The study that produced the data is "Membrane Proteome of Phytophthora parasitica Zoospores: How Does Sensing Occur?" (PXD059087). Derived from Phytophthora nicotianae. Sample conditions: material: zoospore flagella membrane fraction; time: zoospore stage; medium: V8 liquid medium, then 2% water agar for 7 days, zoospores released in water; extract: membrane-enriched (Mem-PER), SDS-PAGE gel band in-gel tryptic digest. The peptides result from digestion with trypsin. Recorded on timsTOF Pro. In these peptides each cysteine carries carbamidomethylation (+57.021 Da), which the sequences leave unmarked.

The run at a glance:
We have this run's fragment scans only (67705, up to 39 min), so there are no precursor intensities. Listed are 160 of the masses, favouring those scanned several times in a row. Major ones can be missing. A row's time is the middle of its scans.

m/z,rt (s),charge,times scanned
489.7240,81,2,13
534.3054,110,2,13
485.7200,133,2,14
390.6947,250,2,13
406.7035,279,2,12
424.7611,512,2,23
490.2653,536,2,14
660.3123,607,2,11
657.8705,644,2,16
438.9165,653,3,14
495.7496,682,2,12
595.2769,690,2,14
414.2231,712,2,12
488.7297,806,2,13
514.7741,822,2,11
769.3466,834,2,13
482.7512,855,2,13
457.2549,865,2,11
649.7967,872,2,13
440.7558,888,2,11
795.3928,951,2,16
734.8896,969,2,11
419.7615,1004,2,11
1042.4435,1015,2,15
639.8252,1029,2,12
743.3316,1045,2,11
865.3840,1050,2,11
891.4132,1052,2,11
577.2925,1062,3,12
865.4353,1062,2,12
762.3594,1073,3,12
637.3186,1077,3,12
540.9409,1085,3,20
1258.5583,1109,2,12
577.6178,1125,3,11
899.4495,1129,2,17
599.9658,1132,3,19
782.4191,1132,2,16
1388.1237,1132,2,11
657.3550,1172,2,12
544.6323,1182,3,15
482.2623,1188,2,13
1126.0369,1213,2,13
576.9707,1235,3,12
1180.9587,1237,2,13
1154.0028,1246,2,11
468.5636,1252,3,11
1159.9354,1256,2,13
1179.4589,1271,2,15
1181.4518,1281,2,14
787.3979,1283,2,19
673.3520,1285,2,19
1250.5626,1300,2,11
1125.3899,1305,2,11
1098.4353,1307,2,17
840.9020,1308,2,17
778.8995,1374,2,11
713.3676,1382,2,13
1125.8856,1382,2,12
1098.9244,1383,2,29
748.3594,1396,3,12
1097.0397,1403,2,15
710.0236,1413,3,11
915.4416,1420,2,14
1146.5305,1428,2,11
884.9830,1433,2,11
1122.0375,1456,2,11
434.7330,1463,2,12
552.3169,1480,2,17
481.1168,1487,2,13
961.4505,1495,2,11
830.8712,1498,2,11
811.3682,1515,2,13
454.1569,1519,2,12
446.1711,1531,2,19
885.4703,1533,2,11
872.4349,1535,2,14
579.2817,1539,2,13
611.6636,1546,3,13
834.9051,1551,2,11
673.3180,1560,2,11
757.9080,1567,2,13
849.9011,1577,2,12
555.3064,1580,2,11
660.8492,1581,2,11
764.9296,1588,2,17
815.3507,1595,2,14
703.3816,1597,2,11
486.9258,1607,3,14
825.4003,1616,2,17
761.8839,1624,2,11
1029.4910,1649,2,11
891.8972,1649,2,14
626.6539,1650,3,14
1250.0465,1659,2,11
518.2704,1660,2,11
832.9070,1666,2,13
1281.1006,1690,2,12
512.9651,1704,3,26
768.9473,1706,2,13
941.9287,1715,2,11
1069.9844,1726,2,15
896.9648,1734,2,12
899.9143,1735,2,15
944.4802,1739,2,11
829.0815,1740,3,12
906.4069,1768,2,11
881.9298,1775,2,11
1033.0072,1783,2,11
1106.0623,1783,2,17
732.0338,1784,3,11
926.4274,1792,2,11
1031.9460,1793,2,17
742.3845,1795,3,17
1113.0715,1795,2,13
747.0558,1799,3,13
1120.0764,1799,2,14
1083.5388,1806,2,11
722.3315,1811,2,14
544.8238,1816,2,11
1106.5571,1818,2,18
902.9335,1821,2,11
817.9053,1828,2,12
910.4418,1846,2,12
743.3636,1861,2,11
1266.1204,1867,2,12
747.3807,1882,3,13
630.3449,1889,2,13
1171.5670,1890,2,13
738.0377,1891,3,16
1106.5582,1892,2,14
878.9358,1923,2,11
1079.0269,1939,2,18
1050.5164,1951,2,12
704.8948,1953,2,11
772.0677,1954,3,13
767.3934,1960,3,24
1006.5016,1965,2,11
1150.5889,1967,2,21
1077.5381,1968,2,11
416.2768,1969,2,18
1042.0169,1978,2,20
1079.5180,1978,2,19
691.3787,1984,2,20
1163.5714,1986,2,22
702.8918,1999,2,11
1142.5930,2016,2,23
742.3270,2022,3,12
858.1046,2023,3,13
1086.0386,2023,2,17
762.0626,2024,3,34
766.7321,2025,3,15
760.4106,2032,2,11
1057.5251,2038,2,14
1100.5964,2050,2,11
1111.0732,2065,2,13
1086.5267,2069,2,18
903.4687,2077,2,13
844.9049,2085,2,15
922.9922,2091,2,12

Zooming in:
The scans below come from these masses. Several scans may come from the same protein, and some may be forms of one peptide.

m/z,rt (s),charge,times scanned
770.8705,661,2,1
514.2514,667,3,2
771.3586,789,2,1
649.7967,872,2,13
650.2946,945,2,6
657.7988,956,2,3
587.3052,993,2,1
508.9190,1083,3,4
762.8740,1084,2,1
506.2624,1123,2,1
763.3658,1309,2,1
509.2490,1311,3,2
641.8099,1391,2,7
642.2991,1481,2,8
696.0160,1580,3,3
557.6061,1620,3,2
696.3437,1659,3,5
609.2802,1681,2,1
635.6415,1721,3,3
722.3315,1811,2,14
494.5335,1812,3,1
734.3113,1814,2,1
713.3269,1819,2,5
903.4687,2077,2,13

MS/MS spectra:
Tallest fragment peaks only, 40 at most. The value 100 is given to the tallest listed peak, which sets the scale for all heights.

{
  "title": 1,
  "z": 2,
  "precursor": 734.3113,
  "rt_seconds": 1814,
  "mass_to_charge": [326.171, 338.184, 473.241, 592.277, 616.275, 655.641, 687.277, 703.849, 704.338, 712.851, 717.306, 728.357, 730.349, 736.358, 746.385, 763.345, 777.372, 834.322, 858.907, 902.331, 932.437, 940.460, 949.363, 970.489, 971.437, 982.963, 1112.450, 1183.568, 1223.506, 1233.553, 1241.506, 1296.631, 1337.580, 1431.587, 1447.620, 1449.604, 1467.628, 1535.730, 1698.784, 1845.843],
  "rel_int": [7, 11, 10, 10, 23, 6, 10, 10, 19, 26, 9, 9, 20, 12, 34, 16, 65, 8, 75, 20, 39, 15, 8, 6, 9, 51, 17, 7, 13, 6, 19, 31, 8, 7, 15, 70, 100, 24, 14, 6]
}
Ranking:
* EPEPIDFDYYR plus an aluminium ion in place of three protons (+23.958 Da), site not determined, probability 90%
From: Uncharacterized protein (L914_09889, W2IWL4)
Peak identities: y2 at 338.184 | y4 at 616.275 | y5 at 763.345 | b7-H2O at 834.322 | y6 at 902.331 | b8-H2O at 949.363 | y9-H2O at 1223.506 | y9 at 1241.506

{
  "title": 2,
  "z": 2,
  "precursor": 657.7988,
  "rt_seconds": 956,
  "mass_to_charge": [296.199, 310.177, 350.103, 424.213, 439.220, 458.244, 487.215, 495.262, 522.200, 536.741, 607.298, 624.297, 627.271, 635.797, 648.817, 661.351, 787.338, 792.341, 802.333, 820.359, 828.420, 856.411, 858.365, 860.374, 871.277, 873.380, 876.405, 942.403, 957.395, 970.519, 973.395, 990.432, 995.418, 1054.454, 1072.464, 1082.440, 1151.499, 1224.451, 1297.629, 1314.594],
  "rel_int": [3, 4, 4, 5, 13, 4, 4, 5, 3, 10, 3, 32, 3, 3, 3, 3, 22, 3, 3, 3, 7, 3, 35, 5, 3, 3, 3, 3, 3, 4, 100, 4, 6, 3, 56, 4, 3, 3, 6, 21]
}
Ranking:
* ELVDAM(+31.99)EANYK, probability 90%
From: Uncharacterized protein (L914_09889, W2IWL4)
Peak identities: y2 at 310.177 | int. DAM(+31.99) at 350.103 | y3 at 424.213 | b4-H2O at 439.220 | y4 at 495.262 | y9++ at 536.741 | y5 at 624.297 | y6 at 787.338 | b7-H2O at 802.333 | y7 at 858.365 | b8-H2O at 873.380 | y8 at 973.395 | y9-H2O at 1054.454 | y9 at 1072.464 | precursor at 1314.594

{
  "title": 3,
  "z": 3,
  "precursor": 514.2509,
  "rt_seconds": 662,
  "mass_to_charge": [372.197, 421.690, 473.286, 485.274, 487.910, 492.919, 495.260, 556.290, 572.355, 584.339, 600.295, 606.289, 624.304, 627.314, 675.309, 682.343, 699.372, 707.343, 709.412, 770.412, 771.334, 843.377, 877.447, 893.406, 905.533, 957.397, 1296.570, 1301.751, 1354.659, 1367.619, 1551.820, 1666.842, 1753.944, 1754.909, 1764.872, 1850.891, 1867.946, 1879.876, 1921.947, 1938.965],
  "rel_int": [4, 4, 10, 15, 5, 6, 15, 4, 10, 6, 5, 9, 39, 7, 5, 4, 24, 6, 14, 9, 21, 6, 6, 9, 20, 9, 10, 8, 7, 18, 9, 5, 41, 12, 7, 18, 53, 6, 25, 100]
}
Ranking:
* NKELVDAM(+15.99)EANYK, probability 99%
From: Uncharacterized protein (L914_09889, W2IWL4)
Peak identities: y7++ at 421.690 | b4 at 485.274 | precursor-CH4SO+++ at 492.919 | y4 at 495.260 | b5 at 584.339 | y5-H2O at 606.289 | y5 at 624.304 | b6-NH3 at 682.343 | b6 at 699.372 | y6-CH4SO at 707.343 | b7 at 770.412 | y6 at 771.334 | y8-CH4SO at 893.406 | y8 at 957.397
Probable second peptide in the scan: IANSDSYHMKPVHVVQAR/4 at m/z 513.77, with y4 at 473.286 | y5 at 572.355 | y6 at 709.412 | y8 at 905.533 | y13 at 1551.820 | y17 at 1938.965

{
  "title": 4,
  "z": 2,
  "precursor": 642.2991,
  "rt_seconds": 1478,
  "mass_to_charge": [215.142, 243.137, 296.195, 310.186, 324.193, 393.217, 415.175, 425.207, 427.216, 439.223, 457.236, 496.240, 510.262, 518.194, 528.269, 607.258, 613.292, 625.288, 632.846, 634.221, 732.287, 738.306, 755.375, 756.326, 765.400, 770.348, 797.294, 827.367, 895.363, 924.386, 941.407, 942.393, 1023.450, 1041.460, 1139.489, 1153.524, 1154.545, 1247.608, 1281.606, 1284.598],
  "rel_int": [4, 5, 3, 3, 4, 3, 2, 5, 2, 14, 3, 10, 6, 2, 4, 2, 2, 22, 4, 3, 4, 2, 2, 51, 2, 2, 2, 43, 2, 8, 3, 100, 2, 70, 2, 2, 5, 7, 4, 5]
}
Compared with scan 2, the neutral mass is about 31.00 Da lighter. Moved by the same mass: scan 2's y6 to 756.326, y7 to 827.367, y8 to 942.393, y9 to 1041.460.
Ranking:
* ELVDAMEAN(+0.98)YK, probability 95%
From: Uncharacterized protein (L914_09889, W2IWL4)
Peak identities: a2 at 215.142 | b2 at 243.137 | b3-H2O at 324.193 | y3 at 425.207 | b4-H2O at 439.223 | b4 at 457.236 | y4 at 496.240 | b5-H2O at 510.262 | b5 at 528.269 | y5 at 625.288 | y6-H2O at 738.306 | y6 at 756.326 | b7-H2O at 770.348 | y7 at 827.367 | y8-H2O at 924.386 | y8 at 942.393 | y9-H2O at 1023.450 | y9 at 1041.460 | y10 at 1154.545

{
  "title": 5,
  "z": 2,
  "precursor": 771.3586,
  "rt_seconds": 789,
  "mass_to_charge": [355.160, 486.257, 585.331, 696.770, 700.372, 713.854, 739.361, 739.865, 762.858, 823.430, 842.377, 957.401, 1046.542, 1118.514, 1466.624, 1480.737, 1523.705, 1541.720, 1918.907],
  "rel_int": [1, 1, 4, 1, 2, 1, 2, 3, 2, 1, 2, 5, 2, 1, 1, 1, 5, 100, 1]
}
Ranking:
* N(+0.98)KELVDAM(+15.99)EANYK, probability 90%
From: Uncharacterized protein (L914_09889, W2IWL4)
Peak identities: b3-H2O at 355.160 | b4 at 486.257 | b5 at 585.331 | y12++ at 713.854 | precursor-NH3++ at 762.858 | y7 at 842.377 | y8 at 957.401 | b10 at 1118.514 | precursor at 1541.720

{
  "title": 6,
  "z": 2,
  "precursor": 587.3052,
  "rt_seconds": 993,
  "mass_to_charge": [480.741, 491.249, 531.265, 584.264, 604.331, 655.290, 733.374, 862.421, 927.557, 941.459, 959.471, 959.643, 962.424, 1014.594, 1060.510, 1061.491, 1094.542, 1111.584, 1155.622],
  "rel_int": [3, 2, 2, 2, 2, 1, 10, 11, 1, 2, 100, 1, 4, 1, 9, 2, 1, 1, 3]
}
Ranking:
* ITPEELDASAK, probability 99%
From: Uncharacterized protein (L914_09889, W2IWL4)
Peak identities: y5 at 491.249 | y6 at 604.331 | y7 at 733.374 | y8 at 862.421 | y9-H2O at 941.459 | y9 at 959.471 | y10 at 1060.510

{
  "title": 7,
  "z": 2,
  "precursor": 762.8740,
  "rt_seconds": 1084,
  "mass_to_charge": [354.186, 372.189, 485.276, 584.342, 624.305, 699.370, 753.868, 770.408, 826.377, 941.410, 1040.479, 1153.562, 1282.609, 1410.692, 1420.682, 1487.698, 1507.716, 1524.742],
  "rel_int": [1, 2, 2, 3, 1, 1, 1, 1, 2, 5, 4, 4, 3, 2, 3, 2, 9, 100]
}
Compared with scan 3, the neutral mass is about 16.00 Da lighter. The peaks in common include scan 3's b4, b5, b6, b7 and y5. Shifted by that mass: scan 3's y8 to 941.410.
Ranking:
* NKELVDAMEANYK, probability 99%
From: Uncharacterized protein (L914_09889, W2IWL4)
Peak identities: b3 at 372.189 | b4 at 485.276 | b5 at 584.342 | y5 at 624.305 | b6 at 699.370 | precursor-H2O++ at 753.868 | b7 at 770.408 | y7 at 826.377 | y8 at 941.410 | y9 at 1040.479 | y10 at 1153.562 | y11 at 1282.609 | y12 at 1410.692 | precursor at 1524.742

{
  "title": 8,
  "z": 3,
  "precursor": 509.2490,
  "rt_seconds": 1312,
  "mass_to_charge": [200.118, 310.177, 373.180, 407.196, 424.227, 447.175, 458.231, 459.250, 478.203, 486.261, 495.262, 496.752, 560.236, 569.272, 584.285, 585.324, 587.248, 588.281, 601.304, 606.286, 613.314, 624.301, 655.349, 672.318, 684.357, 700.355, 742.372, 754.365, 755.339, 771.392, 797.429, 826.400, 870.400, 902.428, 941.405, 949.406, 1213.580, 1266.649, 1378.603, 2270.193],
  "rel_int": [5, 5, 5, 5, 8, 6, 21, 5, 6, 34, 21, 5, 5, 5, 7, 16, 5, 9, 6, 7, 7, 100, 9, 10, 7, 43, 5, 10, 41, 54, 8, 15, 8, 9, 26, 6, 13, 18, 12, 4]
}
Compared with scan 7, the neutral mass is about 0.99 Da heavier. Recurring here: that scan's y5 and y8. Moved by the same mass: that scan's b4 to 486.261, b5 to 585.324, b6 to 700.355, b7 to 771.392.
Ranking:
* N(+0.98)KELVDAMEANYK, probability 98%
From: Uncharacterized protein (L914_09889, W2IWL4)
Peak identities: y2 at 310.177 | y3-NH3 at 407.196 | y3 at 424.227 | b4 at 486.261 | y4 at 495.262 | b5 at 585.324 | y5-H2O at 606.286 | y5 at 624.301 | b6 at 700.355 | b7-NH3 at 754.365 | y6 at 755.339 | b7 at 771.392 | b8 at 902.428 | y8 at 941.405

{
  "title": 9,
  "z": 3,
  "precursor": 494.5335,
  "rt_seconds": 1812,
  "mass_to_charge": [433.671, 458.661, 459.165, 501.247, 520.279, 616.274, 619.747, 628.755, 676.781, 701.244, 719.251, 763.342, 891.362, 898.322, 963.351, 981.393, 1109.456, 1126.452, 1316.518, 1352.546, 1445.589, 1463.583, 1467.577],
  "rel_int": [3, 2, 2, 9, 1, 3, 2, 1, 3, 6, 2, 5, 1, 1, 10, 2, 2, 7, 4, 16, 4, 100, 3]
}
Ranking: no confident match

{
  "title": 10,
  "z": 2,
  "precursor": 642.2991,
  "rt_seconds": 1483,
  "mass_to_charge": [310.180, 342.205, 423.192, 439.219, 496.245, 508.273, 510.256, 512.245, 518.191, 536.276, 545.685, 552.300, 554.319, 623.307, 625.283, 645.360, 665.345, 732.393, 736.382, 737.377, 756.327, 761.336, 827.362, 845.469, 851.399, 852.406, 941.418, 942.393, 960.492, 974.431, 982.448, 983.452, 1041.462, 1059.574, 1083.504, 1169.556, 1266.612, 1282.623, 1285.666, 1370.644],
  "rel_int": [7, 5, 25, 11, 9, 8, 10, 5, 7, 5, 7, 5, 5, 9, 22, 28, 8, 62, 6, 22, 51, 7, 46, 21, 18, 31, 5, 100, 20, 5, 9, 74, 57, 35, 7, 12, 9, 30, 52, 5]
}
Same precursor as scan 4 and at about the same time. Shared peaks include that scan's y4, y5, y6, y7, y8 and y9.
Ranking:
* ELVDAMEAN(+0.98)YK, probability 98%
From: Uncharacterized protein (L914_09889, W2IWL4)
Peak identities: y2 at 310.180 | b3 at 342.205 | b4-H2O at 439.219 | y4 at 496.245 | b5-H2O at 510.256 | y5 at 625.283 | y6 at 756.327 | y7 at 827.362 | y8 at 942.393 | b9 at 974.431 | y9 at 1041.462

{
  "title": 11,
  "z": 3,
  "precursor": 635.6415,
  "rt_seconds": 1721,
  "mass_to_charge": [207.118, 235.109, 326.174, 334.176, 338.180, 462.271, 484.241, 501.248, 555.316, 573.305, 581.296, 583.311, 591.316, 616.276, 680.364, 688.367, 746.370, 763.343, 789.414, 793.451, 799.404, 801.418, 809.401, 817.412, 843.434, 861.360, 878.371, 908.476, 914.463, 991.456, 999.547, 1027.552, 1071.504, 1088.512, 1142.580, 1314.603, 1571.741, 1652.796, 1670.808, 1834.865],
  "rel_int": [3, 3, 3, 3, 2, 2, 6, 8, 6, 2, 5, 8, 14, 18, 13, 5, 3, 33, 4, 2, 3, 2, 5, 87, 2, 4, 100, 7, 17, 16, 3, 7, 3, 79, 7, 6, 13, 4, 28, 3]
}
Relative to scan 1, the neutral mass is about 437.29 Da heavier. The peaks in common include scan 1's y2, y4 and y5.
Ranking:
* AYVKEPEPIDFDYYR, probability 99%
From: Uncharacterized protein (L914_09889, W2IWL4)
Peak identities: b2 at 235.109 | int. PID at 326.174 | b3 at 334.176 | y2 at 338.180 | b4 at 462.271 | int. KEPE at 484.241 | y3 at 501.248 | b5-H2O at 573.305 | b5 at 591.316 | y4 at 616.276 | b6 at 688.367 | y5 at 763.343 | a7 at 789.414 | b7-H2O at 799.404 | b7 at 817.412 | y6 at 878.371 | b8 at 914.463 | y7 at 991.456 | b9 at 1027.552 | y8 at 1088.512 | b10 at 1142.580 | y10 at 1314.603 | y12 at 1571.741 | y13-H2O at 1652.796 | y13 at 1670.808

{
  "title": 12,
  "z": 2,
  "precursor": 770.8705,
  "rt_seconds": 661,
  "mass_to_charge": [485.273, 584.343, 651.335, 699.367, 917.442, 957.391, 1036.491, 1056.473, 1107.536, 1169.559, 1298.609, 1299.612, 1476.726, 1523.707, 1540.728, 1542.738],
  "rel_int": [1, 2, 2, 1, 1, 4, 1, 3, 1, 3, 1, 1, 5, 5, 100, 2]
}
Same neutral mass as scan 3, in a different charge state and at about the same time. Recurring here: that scan's b4, b5, b6 and y8.
Ranking:
* NKELVDAM(+15.99)EANYK, probability 90%
From: Uncharacterized protein (L914_09889, W2IWL4)
Peak identities: b4 at 485.273 | b5 at 584.343 | b6 at 699.367 | b8 at 917.442 | y8 at 957.391 | y9 at 1056.473 | y10 at 1169.559 | y11 at 1298.609 | y11 M+1 at 1299.612 | precursor at 1540.728

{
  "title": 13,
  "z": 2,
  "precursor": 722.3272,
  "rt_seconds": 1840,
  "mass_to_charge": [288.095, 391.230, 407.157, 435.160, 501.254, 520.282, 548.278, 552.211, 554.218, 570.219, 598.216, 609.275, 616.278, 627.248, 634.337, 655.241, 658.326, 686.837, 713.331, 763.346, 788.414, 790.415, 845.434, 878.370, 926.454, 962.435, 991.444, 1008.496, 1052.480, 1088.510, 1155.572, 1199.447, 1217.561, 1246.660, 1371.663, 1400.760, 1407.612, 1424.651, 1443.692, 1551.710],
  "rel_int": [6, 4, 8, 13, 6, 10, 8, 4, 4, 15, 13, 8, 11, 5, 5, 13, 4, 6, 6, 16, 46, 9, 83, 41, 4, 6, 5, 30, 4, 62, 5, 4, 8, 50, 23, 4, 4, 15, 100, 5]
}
Compared with scan 1, this peptide measures about 23.97 Da lighter. Recurring here: scan 1's y4 and y5. Shifted by that mass: scan 1's y6 to 878.370, y9 to 1217.561.
Ranking:
* EPEPIDFDYYR, probability 99%
From: Uncharacterized protein (L914_09889, W2IWL4)
Peak identities: y3 at 501.254 | b5-H2O at 548.278 | y9++ at 609.275 | y4 at 616.278 | precursor-H2O++ at 713.331 | y5 at 763.346 | y6 at 878.370 | y7 at 991.444 | y8 at 1088.510 | y9 at 1217.561

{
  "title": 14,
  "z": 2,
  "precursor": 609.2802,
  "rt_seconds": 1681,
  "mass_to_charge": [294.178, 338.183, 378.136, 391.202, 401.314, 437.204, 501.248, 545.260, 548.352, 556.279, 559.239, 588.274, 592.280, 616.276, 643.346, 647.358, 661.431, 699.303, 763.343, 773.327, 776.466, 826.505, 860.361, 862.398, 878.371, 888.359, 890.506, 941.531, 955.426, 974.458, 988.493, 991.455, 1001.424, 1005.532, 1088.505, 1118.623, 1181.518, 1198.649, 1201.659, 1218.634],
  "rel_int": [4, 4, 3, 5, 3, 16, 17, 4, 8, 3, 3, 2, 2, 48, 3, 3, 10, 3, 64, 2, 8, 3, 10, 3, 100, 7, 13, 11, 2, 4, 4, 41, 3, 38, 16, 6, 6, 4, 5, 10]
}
Relative to scan 13, this peptide measures about 226.09 Da lighter. The peaks in common include scan 13's y3, y4, y5, y6, y7 and y8.
Ranking:
* EPIDFDYYR, probability 99%
From: Uncharacterized protein (L914_09889, W2IWL4)
Peak identities: y2 at 338.183 | b4-H2O at 437.204 | y3 at 501.248 | y4 at 616.276 | b6-H2O at 699.303 | y5 at 763.343 | y6-H2O at 860.361 | y6 at 878.371 | y7 at 991.455 | y8 at 1088.505

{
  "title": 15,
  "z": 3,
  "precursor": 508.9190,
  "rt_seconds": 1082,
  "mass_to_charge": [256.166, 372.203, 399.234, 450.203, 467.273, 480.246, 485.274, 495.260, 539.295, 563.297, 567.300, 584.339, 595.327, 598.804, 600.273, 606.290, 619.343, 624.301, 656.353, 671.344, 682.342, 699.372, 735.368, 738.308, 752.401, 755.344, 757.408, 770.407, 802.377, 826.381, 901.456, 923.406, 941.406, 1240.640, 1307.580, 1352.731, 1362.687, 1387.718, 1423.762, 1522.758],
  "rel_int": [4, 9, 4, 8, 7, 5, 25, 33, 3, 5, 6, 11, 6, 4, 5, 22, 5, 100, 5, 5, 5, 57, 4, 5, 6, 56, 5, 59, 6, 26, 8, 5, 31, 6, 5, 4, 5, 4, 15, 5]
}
Same neutral mass as scan 7, at another charge and at about the same time. The peaks in common include that scan's b4, b5, b6, b7, y5, y7 and y8.
Ranking:
* NKELVDAMEANYK, probability 99%
From: Uncharacterized protein (L914_09889, W2IWL4)
Peak identities: b4 at 485.274 | y4 at 495.260 | b5 at 584.339 | y5-H2O at 606.290 | y5 at 624.301 | b6-NH3 at 682.342 | b6 at 699.372 | y6-NH3 at 738.308 | b7-H2O at 752.401 | y6 at 755.344 | b7 at 770.407 | y7 at 826.381 | b8 at 901.456 | y8-H2O at 923.406 | y8 at 941.406

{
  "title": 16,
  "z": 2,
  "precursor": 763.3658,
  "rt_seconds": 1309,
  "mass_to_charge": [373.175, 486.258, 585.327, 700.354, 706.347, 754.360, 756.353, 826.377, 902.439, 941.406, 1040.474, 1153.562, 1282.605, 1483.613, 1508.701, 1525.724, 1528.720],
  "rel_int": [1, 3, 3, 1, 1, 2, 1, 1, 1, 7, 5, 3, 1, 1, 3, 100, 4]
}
The same neutral mass as scan 8, at another charge and at about the same time. Shared peaks include that scan's b4, b5, b6, b8 and y8.
Ranking:
* N(+0.98)KELVDAMEANYK, probability 90%
From: Uncharacterized protein (L914_09889, W2IWL4)
Peak identities: b3 at 373.175 | b4 at 486.258 | b5 at 585.327 | b6 at 700.354 | precursor-H2O++ at 754.360 | y7 at 826.377 | b8 at 902.439 | y8 at 941.406 | y9 at 1040.474 | y10 at 1153.562 | y11 at 1282.605 | precursor at 1525.724

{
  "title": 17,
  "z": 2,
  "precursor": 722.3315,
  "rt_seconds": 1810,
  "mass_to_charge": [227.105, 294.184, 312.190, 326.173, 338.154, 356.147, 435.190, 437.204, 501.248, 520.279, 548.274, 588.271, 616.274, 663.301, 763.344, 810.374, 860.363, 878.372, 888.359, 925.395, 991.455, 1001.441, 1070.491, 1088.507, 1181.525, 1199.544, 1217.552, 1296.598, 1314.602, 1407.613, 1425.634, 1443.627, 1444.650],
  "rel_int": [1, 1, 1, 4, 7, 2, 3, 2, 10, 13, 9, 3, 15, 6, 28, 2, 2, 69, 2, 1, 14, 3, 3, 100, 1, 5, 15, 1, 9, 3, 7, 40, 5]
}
Same precursor as scan 13. The peaks in common include scan 13's y3, y4, y5, y6, y7, y8 and y9.
Ranking:
* EPEPIDFDYYR, probability 99%
From: Uncharacterized protein (L914_09889, W2IWL4)
Peak identities: b2 at 227.105 | int. PID at 326.173 | b3 at 356.147 | b4-H2O at 435.190 | y3 at 501.248 | b5-H2O at 548.274 | int. PIDFD at 588.271 | y4 at 616.274 | b6-H2O at 663.301 | y5 at 763.344 | b7-H2O at 810.374 | y6-H2O at 860.363 | y6 at 878.372 | b8-H2O at 925.395 | y7 at 991.455 | y8-H2O at 1070.491 | y8 at 1088.507 | y9-H2O at 1199.544 | y9 at 1217.552 | y10-H2O at 1296.598 | y10 at 1314.602

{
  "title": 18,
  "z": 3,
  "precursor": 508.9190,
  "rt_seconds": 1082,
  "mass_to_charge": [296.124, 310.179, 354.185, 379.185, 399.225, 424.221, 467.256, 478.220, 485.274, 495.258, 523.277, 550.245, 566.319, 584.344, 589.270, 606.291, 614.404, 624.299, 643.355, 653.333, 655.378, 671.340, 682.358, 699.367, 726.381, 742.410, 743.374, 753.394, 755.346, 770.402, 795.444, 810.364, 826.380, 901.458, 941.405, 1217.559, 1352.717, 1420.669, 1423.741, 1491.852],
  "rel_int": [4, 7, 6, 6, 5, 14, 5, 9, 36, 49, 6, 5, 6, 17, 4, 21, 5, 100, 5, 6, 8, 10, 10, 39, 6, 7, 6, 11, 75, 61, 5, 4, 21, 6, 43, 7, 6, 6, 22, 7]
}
The same precursor as scan 15 and at about the same time. Recurring here: that scan's b6, b7, b8, y4, y5, y6, y7 and y8.
Ranking:
* NKELVDAMEANYK, probability 99%
From: Uncharacterized protein (L914_09889, W2IWL4)
Peak identities: y2 at 310.179 | int. LVDA at 399.225 | y3 at 424.221 | b4-H2O at 467.256 | b4 at 485.274 | y4 at 495.258 | b5 at 584.344 | y5-H2O at 606.291 | y5 at 624.299 | b6 at 699.367 | a7 at 742.410 | y6 at 755.346 | b7 at 770.402 | y7 at 826.380 | b8 at 901.458 | y8 at 941.405

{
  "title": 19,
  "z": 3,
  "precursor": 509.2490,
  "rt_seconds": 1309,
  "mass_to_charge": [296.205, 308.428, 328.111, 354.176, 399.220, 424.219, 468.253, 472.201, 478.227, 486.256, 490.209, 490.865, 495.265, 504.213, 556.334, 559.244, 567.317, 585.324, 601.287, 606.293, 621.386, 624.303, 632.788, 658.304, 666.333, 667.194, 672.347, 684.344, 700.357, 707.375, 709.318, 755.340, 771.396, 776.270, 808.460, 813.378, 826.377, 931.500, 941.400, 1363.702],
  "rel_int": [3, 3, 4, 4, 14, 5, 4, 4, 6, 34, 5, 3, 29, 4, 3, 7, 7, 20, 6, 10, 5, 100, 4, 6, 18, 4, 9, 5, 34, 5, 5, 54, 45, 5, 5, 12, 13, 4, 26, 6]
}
Same precursor as scan 8 and at about the same time. Recurring here: that scan's b5, b6, b7, y3, y4, y5, y6 and y8.
Ranking:
* N(+0.98)KELVDAMEANYK, probability 95%
From: Uncharacterized protein (L914_09889, W2IWL4)
Peak identities: y3 at 424.219 | b4-H2O at 468.253 | y4-NH3 at 478.227 | b4 at 486.256 | y4 at 495.265 | b5-H2O at 567.317 | b5 at 585.324 | y5-H2O at 606.293 | y5 at 624.303 | y11-H2O++ at 632.788 | b6 at 700.357 | y6 at 755.340 | b7 at 771.396 | y7 at 826.377 | y8 at 941.400

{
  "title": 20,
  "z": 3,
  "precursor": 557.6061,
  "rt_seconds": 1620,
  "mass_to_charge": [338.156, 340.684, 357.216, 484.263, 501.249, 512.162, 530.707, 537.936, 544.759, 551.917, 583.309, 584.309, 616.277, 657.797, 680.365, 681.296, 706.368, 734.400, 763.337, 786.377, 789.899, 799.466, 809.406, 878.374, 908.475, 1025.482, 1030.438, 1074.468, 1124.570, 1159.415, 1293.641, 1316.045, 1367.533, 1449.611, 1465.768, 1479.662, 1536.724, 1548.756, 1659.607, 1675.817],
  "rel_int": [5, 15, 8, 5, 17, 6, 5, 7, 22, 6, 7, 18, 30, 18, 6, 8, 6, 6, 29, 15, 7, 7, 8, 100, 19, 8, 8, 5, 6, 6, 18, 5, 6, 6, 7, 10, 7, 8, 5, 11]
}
Compared with scan 17, the neutral mass is about 227.15 Da heavier. The peaks in common include scan 17's y3, y4, y5 and y6. Moved by the same mass: scan 17's b3 to 583.309 (b5 here).
Ranking:
* VKEPEPIDFDYYR, probability 99%
From: Uncharacterized protein (L914_09889, W2IWL4)
Peak identities: b6++ at 340.684 | b3 at 357.216 | y3 at 501.249 | y8++ at 544.759 | b5 at 583.309 | y4 at 616.277 | b6 at 680.365 | y5 at 763.337 | y12++ at 786.377 | y6 at 878.374 | b8 at 908.475 | b12-NH3 at 1479.662

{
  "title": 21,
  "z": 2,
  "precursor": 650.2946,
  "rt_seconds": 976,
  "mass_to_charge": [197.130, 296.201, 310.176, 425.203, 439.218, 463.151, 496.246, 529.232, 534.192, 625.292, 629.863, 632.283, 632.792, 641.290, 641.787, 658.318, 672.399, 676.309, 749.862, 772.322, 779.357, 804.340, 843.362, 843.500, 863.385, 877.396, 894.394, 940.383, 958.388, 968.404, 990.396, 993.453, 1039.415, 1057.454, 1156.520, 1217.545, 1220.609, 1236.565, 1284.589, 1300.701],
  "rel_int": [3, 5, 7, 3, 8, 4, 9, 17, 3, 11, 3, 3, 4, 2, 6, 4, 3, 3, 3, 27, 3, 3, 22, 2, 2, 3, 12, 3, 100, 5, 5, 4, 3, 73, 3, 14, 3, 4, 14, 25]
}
Against scan 4, this peptide measures about 15.99 Da heavier. The peaks in common include that scan's y3, y4 and y5. Moved by the same mass: that scan's y6 to 772.322, y7 to 843.362, y8 to 958.388, y9 to 1057.454.
Ranking:
* ELVDAM(+15.99)EAN(+0.98)YK, probability 99%
From: Uncharacterized protein (L914_09889, W2IWL4)
Peak identities: y2 at 310.176 | y3 at 425.203 | b4-H2O at 439.218 | int. DAM(+15.99)E at 463.151 | y4 at 496.246 | y9++ at 529.232 | y5 at 625.292 | precursor-H2O++ at 641.290 | precursor-NH3++ at 641.787 | y6 at 772.322 | y7-CH4SO at 779.357 | b7 at 804.340 | y7 at 843.362 | y8-CH4SO at 894.394 | y8-H2O at 940.383 | y8 at 958.388 | b9 at 990.396 | y9-CH4SO at 993.453 | y9 at 1057.454

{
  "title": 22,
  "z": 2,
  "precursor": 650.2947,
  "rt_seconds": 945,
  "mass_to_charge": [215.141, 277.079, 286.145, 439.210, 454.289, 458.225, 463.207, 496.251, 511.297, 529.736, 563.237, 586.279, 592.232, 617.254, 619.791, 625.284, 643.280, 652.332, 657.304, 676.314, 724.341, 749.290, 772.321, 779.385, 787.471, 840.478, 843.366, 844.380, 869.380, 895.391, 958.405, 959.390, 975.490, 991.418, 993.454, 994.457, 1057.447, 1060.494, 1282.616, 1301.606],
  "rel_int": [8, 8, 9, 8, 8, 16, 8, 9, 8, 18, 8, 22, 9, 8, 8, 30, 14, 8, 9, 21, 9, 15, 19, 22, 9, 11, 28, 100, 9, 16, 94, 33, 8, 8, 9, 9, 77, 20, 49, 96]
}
The same precursor as scan 21. The peaks in common include scan 21's y5, y6, y7 and y9.
Ranking:
* ELVDAM(+15.99)EAN(+0.98)YK, probability 65%
From: Uncharacterized protein (L914_09889, W2IWL4), if the peptide is right
Peak identities: a2 at 215.141 | b4-H2O at 439.210 | y5 at 625.284 | b6-H2O at 657.304 | y6 at 772.321 | y7 at 843.366 | y9-CH4SO at 993.454 | y9-CH4SO M+1 at 994.457 | y9 at 1057.447

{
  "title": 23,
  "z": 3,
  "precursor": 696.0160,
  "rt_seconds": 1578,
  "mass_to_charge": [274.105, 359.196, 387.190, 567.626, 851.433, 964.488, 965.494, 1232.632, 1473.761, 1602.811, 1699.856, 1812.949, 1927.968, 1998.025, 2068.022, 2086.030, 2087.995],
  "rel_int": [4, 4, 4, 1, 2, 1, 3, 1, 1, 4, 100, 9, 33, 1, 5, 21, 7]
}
Ranking:
* SADLPEELRLNEQETVDK, probability 90%
From: Uncharacterized protein (L914_09889, W2IWL4)
Peak identities: b3 at 274.105 | a4 at 359.196 | b4 at 387.190 | y16++ at 964.488 | y12 at 1473.761 | y13 at 1602.811 | y14 at 1699.856 | y15 at 1812.949 | y16 at 1927.968 | precursor at 2086.030

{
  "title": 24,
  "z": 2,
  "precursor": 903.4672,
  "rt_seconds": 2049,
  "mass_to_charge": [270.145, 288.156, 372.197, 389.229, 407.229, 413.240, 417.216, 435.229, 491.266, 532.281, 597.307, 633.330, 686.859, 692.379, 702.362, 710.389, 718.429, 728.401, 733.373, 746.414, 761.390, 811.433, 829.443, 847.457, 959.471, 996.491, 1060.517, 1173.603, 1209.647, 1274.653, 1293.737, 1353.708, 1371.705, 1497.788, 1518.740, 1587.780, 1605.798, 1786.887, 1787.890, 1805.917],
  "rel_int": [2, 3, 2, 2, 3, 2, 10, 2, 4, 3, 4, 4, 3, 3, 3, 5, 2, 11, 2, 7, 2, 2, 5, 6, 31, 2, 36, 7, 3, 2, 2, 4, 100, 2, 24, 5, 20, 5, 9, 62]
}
Compared with scan 6, the neutral mass is about 632.32 Da heavier. Shared peaks include that scan's y7, y9 and y10.
Ranking:
* SISFPTITPEELDASAK, probability 99%
From: Uncharacterized protein (L914_09889, W2IWL4)
Peak identities: b3-H2O at 270.145 | b3 at 288.156 | a4 at 407.229 | int. PTIT at 413.240 | b4-H2O at 417.216 | b4 at 435.229 | b5 at 532.281 | b6 at 633.330 | b7-H2O at 728.401 | y7 at 733.373 | b7 at 746.414 | b8-H2O at 829.443 | b8 at 847.457 | y9 at 959.471 | y10 at 1060.517 | y11 at 1173.603 | y12 at 1274.653 | y13-H2O at 1353.708 | y13 at 1371.705 | y15-H2O at 1587.780 | y15 at 1605.798 | precursor at 1805.917

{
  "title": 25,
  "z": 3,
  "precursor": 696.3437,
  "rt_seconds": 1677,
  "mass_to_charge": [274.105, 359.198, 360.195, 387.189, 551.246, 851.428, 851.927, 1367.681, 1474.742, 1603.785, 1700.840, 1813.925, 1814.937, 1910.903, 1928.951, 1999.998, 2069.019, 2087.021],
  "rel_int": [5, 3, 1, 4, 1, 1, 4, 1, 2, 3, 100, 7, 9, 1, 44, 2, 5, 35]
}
Compared with scan 23, this peptide measures about 0.98 Da heavier. The peaks in common include that scan's b3 and b4. Moved by the same mass: scan 23's y12 to 1474.742, y13 to 1603.785, y14 to 1700.840, y15 to 1813.925, y16 to 1928.951.
Ranking:
* SADLPEELRLNEQ(+0.98)ETVDK, probability 65%
* SADLPEELRLN(+0.98)EQETVDK, probability 15%
Too few site-determining ions to place the modification firmly.
From: Uncharacterized protein (L914_09889, W2IWL4), if the peptide is right
Peak identities (top candidate): b3 at 274.105 | b4 at 387.189 | b12 at 1367.681 | y12 at 1474.742 | y13 at 1603.785 | y14 at 1700.840 | y15 at 1813.925 | y15 M+1 at 1814.937 | y16 at 1928.951 | y17 at 1999.998 | precursor at 2087.021

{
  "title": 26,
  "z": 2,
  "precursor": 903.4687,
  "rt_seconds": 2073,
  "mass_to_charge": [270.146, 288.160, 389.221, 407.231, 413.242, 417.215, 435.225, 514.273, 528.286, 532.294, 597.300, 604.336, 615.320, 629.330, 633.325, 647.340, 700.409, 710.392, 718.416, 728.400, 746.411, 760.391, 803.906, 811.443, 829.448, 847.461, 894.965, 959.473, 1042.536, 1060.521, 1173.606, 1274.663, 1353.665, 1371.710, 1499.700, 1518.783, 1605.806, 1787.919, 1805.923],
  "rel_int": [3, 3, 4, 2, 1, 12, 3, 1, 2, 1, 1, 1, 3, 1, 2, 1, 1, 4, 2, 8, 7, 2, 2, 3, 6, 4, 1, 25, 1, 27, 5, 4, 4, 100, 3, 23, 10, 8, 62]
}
Same precursor as scan 24 and at about the same time. Recurring here: that scan's b7, b8, y9, y10, y11, y12, y13 and y15.
Ranking:
* SISFPTITPEELDASAK, probability 99%
From: Uncharacterized protein (L914_09889, W2IWL4)
Peak identities: b3-H2O at 270.146 | b3 at 288.160 | a4 at 407.231 | int. PTIT at 413.242 | b4-H2O at 417.215 | b4 at 435.225 | b5-H2O at 514.273 | y6 at 604.336 | b6-H2O at 615.320 | b6 at 633.325 | a7 at 718.416 | b7-H2O at 728.400 | b7 at 746.411 | b8-H2O at 829.448 | b8 at 847.461 | precursor-NH3++ at 894.965 | y9 at 959.473 | y10 at 1060.521 | y11 at 1173.606 | y12 at 1274.663 | y13 at 1371.710 | y14 at 1518.783 | y15 at 1605.806 | precursor at 1805.923

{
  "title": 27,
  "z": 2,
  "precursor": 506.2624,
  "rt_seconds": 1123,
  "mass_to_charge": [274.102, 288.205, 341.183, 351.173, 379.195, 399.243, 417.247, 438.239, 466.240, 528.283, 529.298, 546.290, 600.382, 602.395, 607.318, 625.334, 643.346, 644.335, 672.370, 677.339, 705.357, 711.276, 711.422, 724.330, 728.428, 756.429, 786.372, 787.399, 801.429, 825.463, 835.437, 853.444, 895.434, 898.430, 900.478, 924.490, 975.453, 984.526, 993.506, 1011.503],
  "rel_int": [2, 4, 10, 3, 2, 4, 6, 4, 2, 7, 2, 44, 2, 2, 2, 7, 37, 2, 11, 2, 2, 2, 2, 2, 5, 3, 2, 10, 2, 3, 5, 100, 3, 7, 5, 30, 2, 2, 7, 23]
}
Ranking: no confident match

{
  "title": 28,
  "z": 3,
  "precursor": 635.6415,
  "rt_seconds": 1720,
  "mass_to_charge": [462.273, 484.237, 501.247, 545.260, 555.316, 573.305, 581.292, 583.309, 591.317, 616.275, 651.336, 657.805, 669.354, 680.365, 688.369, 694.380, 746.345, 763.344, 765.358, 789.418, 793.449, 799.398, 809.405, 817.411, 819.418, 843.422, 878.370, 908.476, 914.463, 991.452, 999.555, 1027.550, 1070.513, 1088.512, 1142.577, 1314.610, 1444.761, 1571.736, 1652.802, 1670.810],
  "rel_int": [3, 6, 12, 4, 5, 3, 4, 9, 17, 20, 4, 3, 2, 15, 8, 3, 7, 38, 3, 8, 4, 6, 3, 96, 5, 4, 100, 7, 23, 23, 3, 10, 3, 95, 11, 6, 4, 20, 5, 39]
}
The same precursor as scan 11 and at about the same time. Recurring here: that scan's y4, y5, y6, y7, y8, y10, y12 and y13.
Ranking:
* AYVKEPEPIDFDYYR, probability 99%
From: Uncharacterized protein (L914_09889, W2IWL4)
Peak identities: b4 at 462.273 | y3 at 501.247 | b5-H2O at 573.305 | b5 at 591.317 | y4 at 616.275 | y10++ at 657.805 | b6 at 688.369 | y5 at 763.344 | a7 at 789.418 | b7-H2O at 799.398 | b7 at 817.411 | y6 at 878.370 | b8 at 914.463 | y7 at 991.452 | a9 at 999.555 | b9 at 1027.550 | y8 at 1088.512 | b10 at 1142.577 | y10 at 1314.610 | y12 at 1571.736 | y13-H2O at 1652.802 | y13 at 1670.810

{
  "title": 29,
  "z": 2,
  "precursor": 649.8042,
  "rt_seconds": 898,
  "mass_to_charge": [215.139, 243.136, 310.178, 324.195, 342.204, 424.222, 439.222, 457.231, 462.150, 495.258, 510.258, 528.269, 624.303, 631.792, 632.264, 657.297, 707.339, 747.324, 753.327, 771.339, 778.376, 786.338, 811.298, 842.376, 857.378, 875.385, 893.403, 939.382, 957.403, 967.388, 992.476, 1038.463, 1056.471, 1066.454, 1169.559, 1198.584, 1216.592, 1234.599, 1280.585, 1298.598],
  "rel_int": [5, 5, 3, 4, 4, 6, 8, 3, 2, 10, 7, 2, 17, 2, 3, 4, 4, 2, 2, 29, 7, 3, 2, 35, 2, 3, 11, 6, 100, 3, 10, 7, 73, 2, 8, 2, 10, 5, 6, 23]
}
Compared with scan 21, the neutral mass is about 0.98 Da lighter. Shared peaks include that scan's y2. Moved by the same mass: that scan's y3 to 424.222, y4 to 495.258, y5 to 624.303, y6 to 771.339, y7 to 842.376.
Ranking:
* ELVDAM(+15.99)EANYK, probability 99%
From: Uncharacterized protein (L914_09889, W2IWL4)
Peak identities: a2 at 215.139 | b2 at 243.136 | y2 at 310.178 | b3-H2O at 324.195 | b3 at 342.204 | y3 at 424.222 | b4-H2O at 439.222 | b4 at 457.231 | y4 at 495.258 | b5-H2O at 510.258 | b5 at 528.269 | y5 at 624.303 | b6-H2O at 657.297 | y6-CH4SO at 707.339 | y6-H2O at 753.327 | y6 at 771.339 | y7-CH4SO at 778.376 | b7-H2O at 786.338 | y7 at 842.376 | b8-H2O at 857.378 | b8 at 875.385 | y8-CH4SO at 893.403 | y8 at 957.403 | y9-CH4SO at 992.476 | y9-H2O at 1038.463 | y9 at 1056.471 | y10 at 1169.559 | precursor at 1298.598

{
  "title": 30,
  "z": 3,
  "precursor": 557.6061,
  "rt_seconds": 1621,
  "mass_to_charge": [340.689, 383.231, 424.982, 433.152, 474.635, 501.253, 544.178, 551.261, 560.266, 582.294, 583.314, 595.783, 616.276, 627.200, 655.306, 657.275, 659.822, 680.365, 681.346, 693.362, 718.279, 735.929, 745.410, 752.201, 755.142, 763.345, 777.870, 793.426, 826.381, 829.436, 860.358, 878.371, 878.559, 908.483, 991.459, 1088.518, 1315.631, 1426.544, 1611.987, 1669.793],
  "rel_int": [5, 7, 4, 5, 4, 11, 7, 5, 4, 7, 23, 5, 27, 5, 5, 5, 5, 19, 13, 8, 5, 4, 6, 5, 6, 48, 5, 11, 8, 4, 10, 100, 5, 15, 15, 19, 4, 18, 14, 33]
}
The same precursor as scan 20 and at about the same time. Shared peaks include scan 20's b5, b6, b6++, b8, y3, y4, y5 and y6.
Ranking:
* VKEPEPIDFDYYR, probability 99%
From: Uncharacterized protein (L914_09889, W2IWL4)
Peak identities: b6++ at 340.689 | y3 at 501.253 | b5 at 583.314 | y4 at 616.276 | b6 at 680.365 | y5 at 763.345 | y12-NH3++ at 777.870 | y6-H2O at 860.358 | y6 at 878.371 | b8 at 908.483 | y7 at 991.459 | y8 at 1088.518 | b11-H2O at 1315.631

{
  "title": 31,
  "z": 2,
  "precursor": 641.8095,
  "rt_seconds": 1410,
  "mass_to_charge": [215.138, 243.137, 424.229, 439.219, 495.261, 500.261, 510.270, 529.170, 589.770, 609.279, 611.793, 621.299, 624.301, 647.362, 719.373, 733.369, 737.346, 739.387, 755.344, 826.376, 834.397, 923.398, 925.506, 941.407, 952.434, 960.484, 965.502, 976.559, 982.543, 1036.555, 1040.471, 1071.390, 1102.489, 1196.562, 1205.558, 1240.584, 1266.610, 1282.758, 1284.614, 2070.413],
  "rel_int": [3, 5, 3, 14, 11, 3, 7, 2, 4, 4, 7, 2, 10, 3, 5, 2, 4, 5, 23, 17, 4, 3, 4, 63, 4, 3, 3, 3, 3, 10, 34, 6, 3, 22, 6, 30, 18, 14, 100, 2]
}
Against scan 4, this peptide measures about 0.98 Da lighter. Recurring here: that scan's b2. Moved by the same mass: that scan's y4 to 495.261, y5 to 624.301, y6 to 755.344, y7 to 826.376, y8 to 941.407.
Ranking:
* ELVDAMEANYK, probability 99%
From: Uncharacterized protein (L914_09889, W2IWL4)
Peak identities: a2 at 215.138 | b2 at 243.137 | b4-H2O at 439.219 | y4 at 495.261 | y5 at 624.301 | y6 at 755.344 | y7 at 826.376 | y8-H2O at 923.398 | y8 at 941.407 | y9 at 1040.471

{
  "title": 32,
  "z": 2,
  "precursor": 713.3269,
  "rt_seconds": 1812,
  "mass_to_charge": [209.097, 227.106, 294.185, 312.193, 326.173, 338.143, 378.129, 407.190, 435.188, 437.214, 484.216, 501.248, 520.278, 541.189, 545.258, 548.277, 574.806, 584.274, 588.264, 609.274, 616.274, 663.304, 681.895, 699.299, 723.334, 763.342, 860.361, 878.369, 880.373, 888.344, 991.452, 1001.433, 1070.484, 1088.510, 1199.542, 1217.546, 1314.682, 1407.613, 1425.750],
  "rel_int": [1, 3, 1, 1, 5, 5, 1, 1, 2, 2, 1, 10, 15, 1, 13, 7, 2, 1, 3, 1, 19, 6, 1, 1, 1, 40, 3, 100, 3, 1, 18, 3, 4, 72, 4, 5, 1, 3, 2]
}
Relative to scan 13, the neutral mass is about 18.00 Da lighter. The peaks in common include that scan's y3, y4, y5, y6, y7, y8, y9 and y9++.
Ranking:
* E(-18.01)PEPIDFDYYR, probability 80%
* EPE(-18.01)PIDFDYYR, probability 10%
Too few site-determining ions to place the modification firmly.
From: Uncharacterized protein (L914_09889, W2IWL4)
Peak identities (top candidate): int. PID at 326.173 | int. DFD at 378.129 | a4 at 407.190 | b4 at 435.188 | y3-NH3 at 484.216 | y3 at 501.248 | a5 at 520.278 | b5 at 548.277 | int. PIDFD at 588.264 | y9++ at 609.274 | y4 at 616.274 | b6 at 663.304 | y5 at 763.342 | y6-H2O at 860.361 | y6 at 878.369 | y7 at 991.452 | y8-H2O at 1070.484 | y8 at 1088.510 | y9-H2O at 1199.542 | y9 at 1217.546

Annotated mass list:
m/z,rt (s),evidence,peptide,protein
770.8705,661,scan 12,NKELVDAM(+15.99)EANYK,Uncharacterized protein (W2IWL4)
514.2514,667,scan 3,NKELVDAM(+15.99)EANYK,Uncharacterized protein (W2IWL4)
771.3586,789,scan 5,N(+0.98)KELVDAM(+15.99)EANYK,Uncharacterized protein (W2IWL4)
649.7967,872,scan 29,ELVDAM(+15.99)EANYK,Uncharacterized protein (W2IWL4)
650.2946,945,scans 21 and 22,ELVDAM(+15.99)EAN(+0.98)YK,Uncharacterized protein (W2IWL4)
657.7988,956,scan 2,ELVDAM(+31.99)EANYK,Uncharacterized protein (W2IWL4)
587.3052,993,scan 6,ITPEELDASAK,Uncharacterized protein (W2IWL4)
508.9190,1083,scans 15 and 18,NKELVDAMEANYK,Uncharacterized protein (W2IWL4)
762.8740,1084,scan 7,NKELVDAMEANYK,Uncharacterized protein (W2IWL4)
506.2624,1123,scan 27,no label,-
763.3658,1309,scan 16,N(+0.98)KELVDAMEANYK,Uncharacterized protein (W2IWL4)
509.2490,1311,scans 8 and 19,N(+0.98)KELVDAMEANYK,Uncharacterized protein (W2IWL4)
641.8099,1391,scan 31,ELVDAMEANYK,Uncharacterized protein (W2IWL4)
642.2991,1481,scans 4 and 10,ELVDAMEAN(+0.98)YK,Uncharacterized protein (W2IWL4)
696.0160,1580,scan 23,SADLPEELRLNEQETVDK,Uncharacterized protein (W2IWL4)
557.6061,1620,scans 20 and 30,VKEPEPIDFDYYR,Uncharacterized protein (W2IWL4)
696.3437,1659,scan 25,SADLPEELRLNEQ(+0.98)ETVDK (uncertain),"Uncharacterized protein (W2IWL4), if the peptide is right"
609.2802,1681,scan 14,EPIDFDYYR,Uncharacterized protein (W2IWL4)
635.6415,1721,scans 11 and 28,AYVKEPEPIDFDYYR,Uncharacterized protein (W2IWL4)
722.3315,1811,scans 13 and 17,EPEPIDFDYYR,Uncharacterized protein (W2IWL4)
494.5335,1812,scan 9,no label,-
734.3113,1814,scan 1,EPEPIDFDYYR + an aluminium ion in place of three protons (+23.958 Da) (site open),Uncharacterized protein (W2IWL4)
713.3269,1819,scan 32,E(-18.01)PEPIDFDYYR (site uncertain),Uncharacterized protein (W2IWL4)
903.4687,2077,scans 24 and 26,SISFPTITPEELDASAK,Uncharacterized protein (W2IWL4)

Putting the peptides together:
- Scans 1, 2, 3, 4, 5, 6, 7, 8, 10, 11, 12, 13, 14, 15, 16, 17, 18, 19, 20, 21, 23, 24, 26, 28, 29, 30, 31 and 32: 9 peptides of Uncharacterized protein (L914_09889, W2IWL4). These scans cover residues 52-66 and 71-118 of its 183 residues. Scans 22 and 25 may belong here too.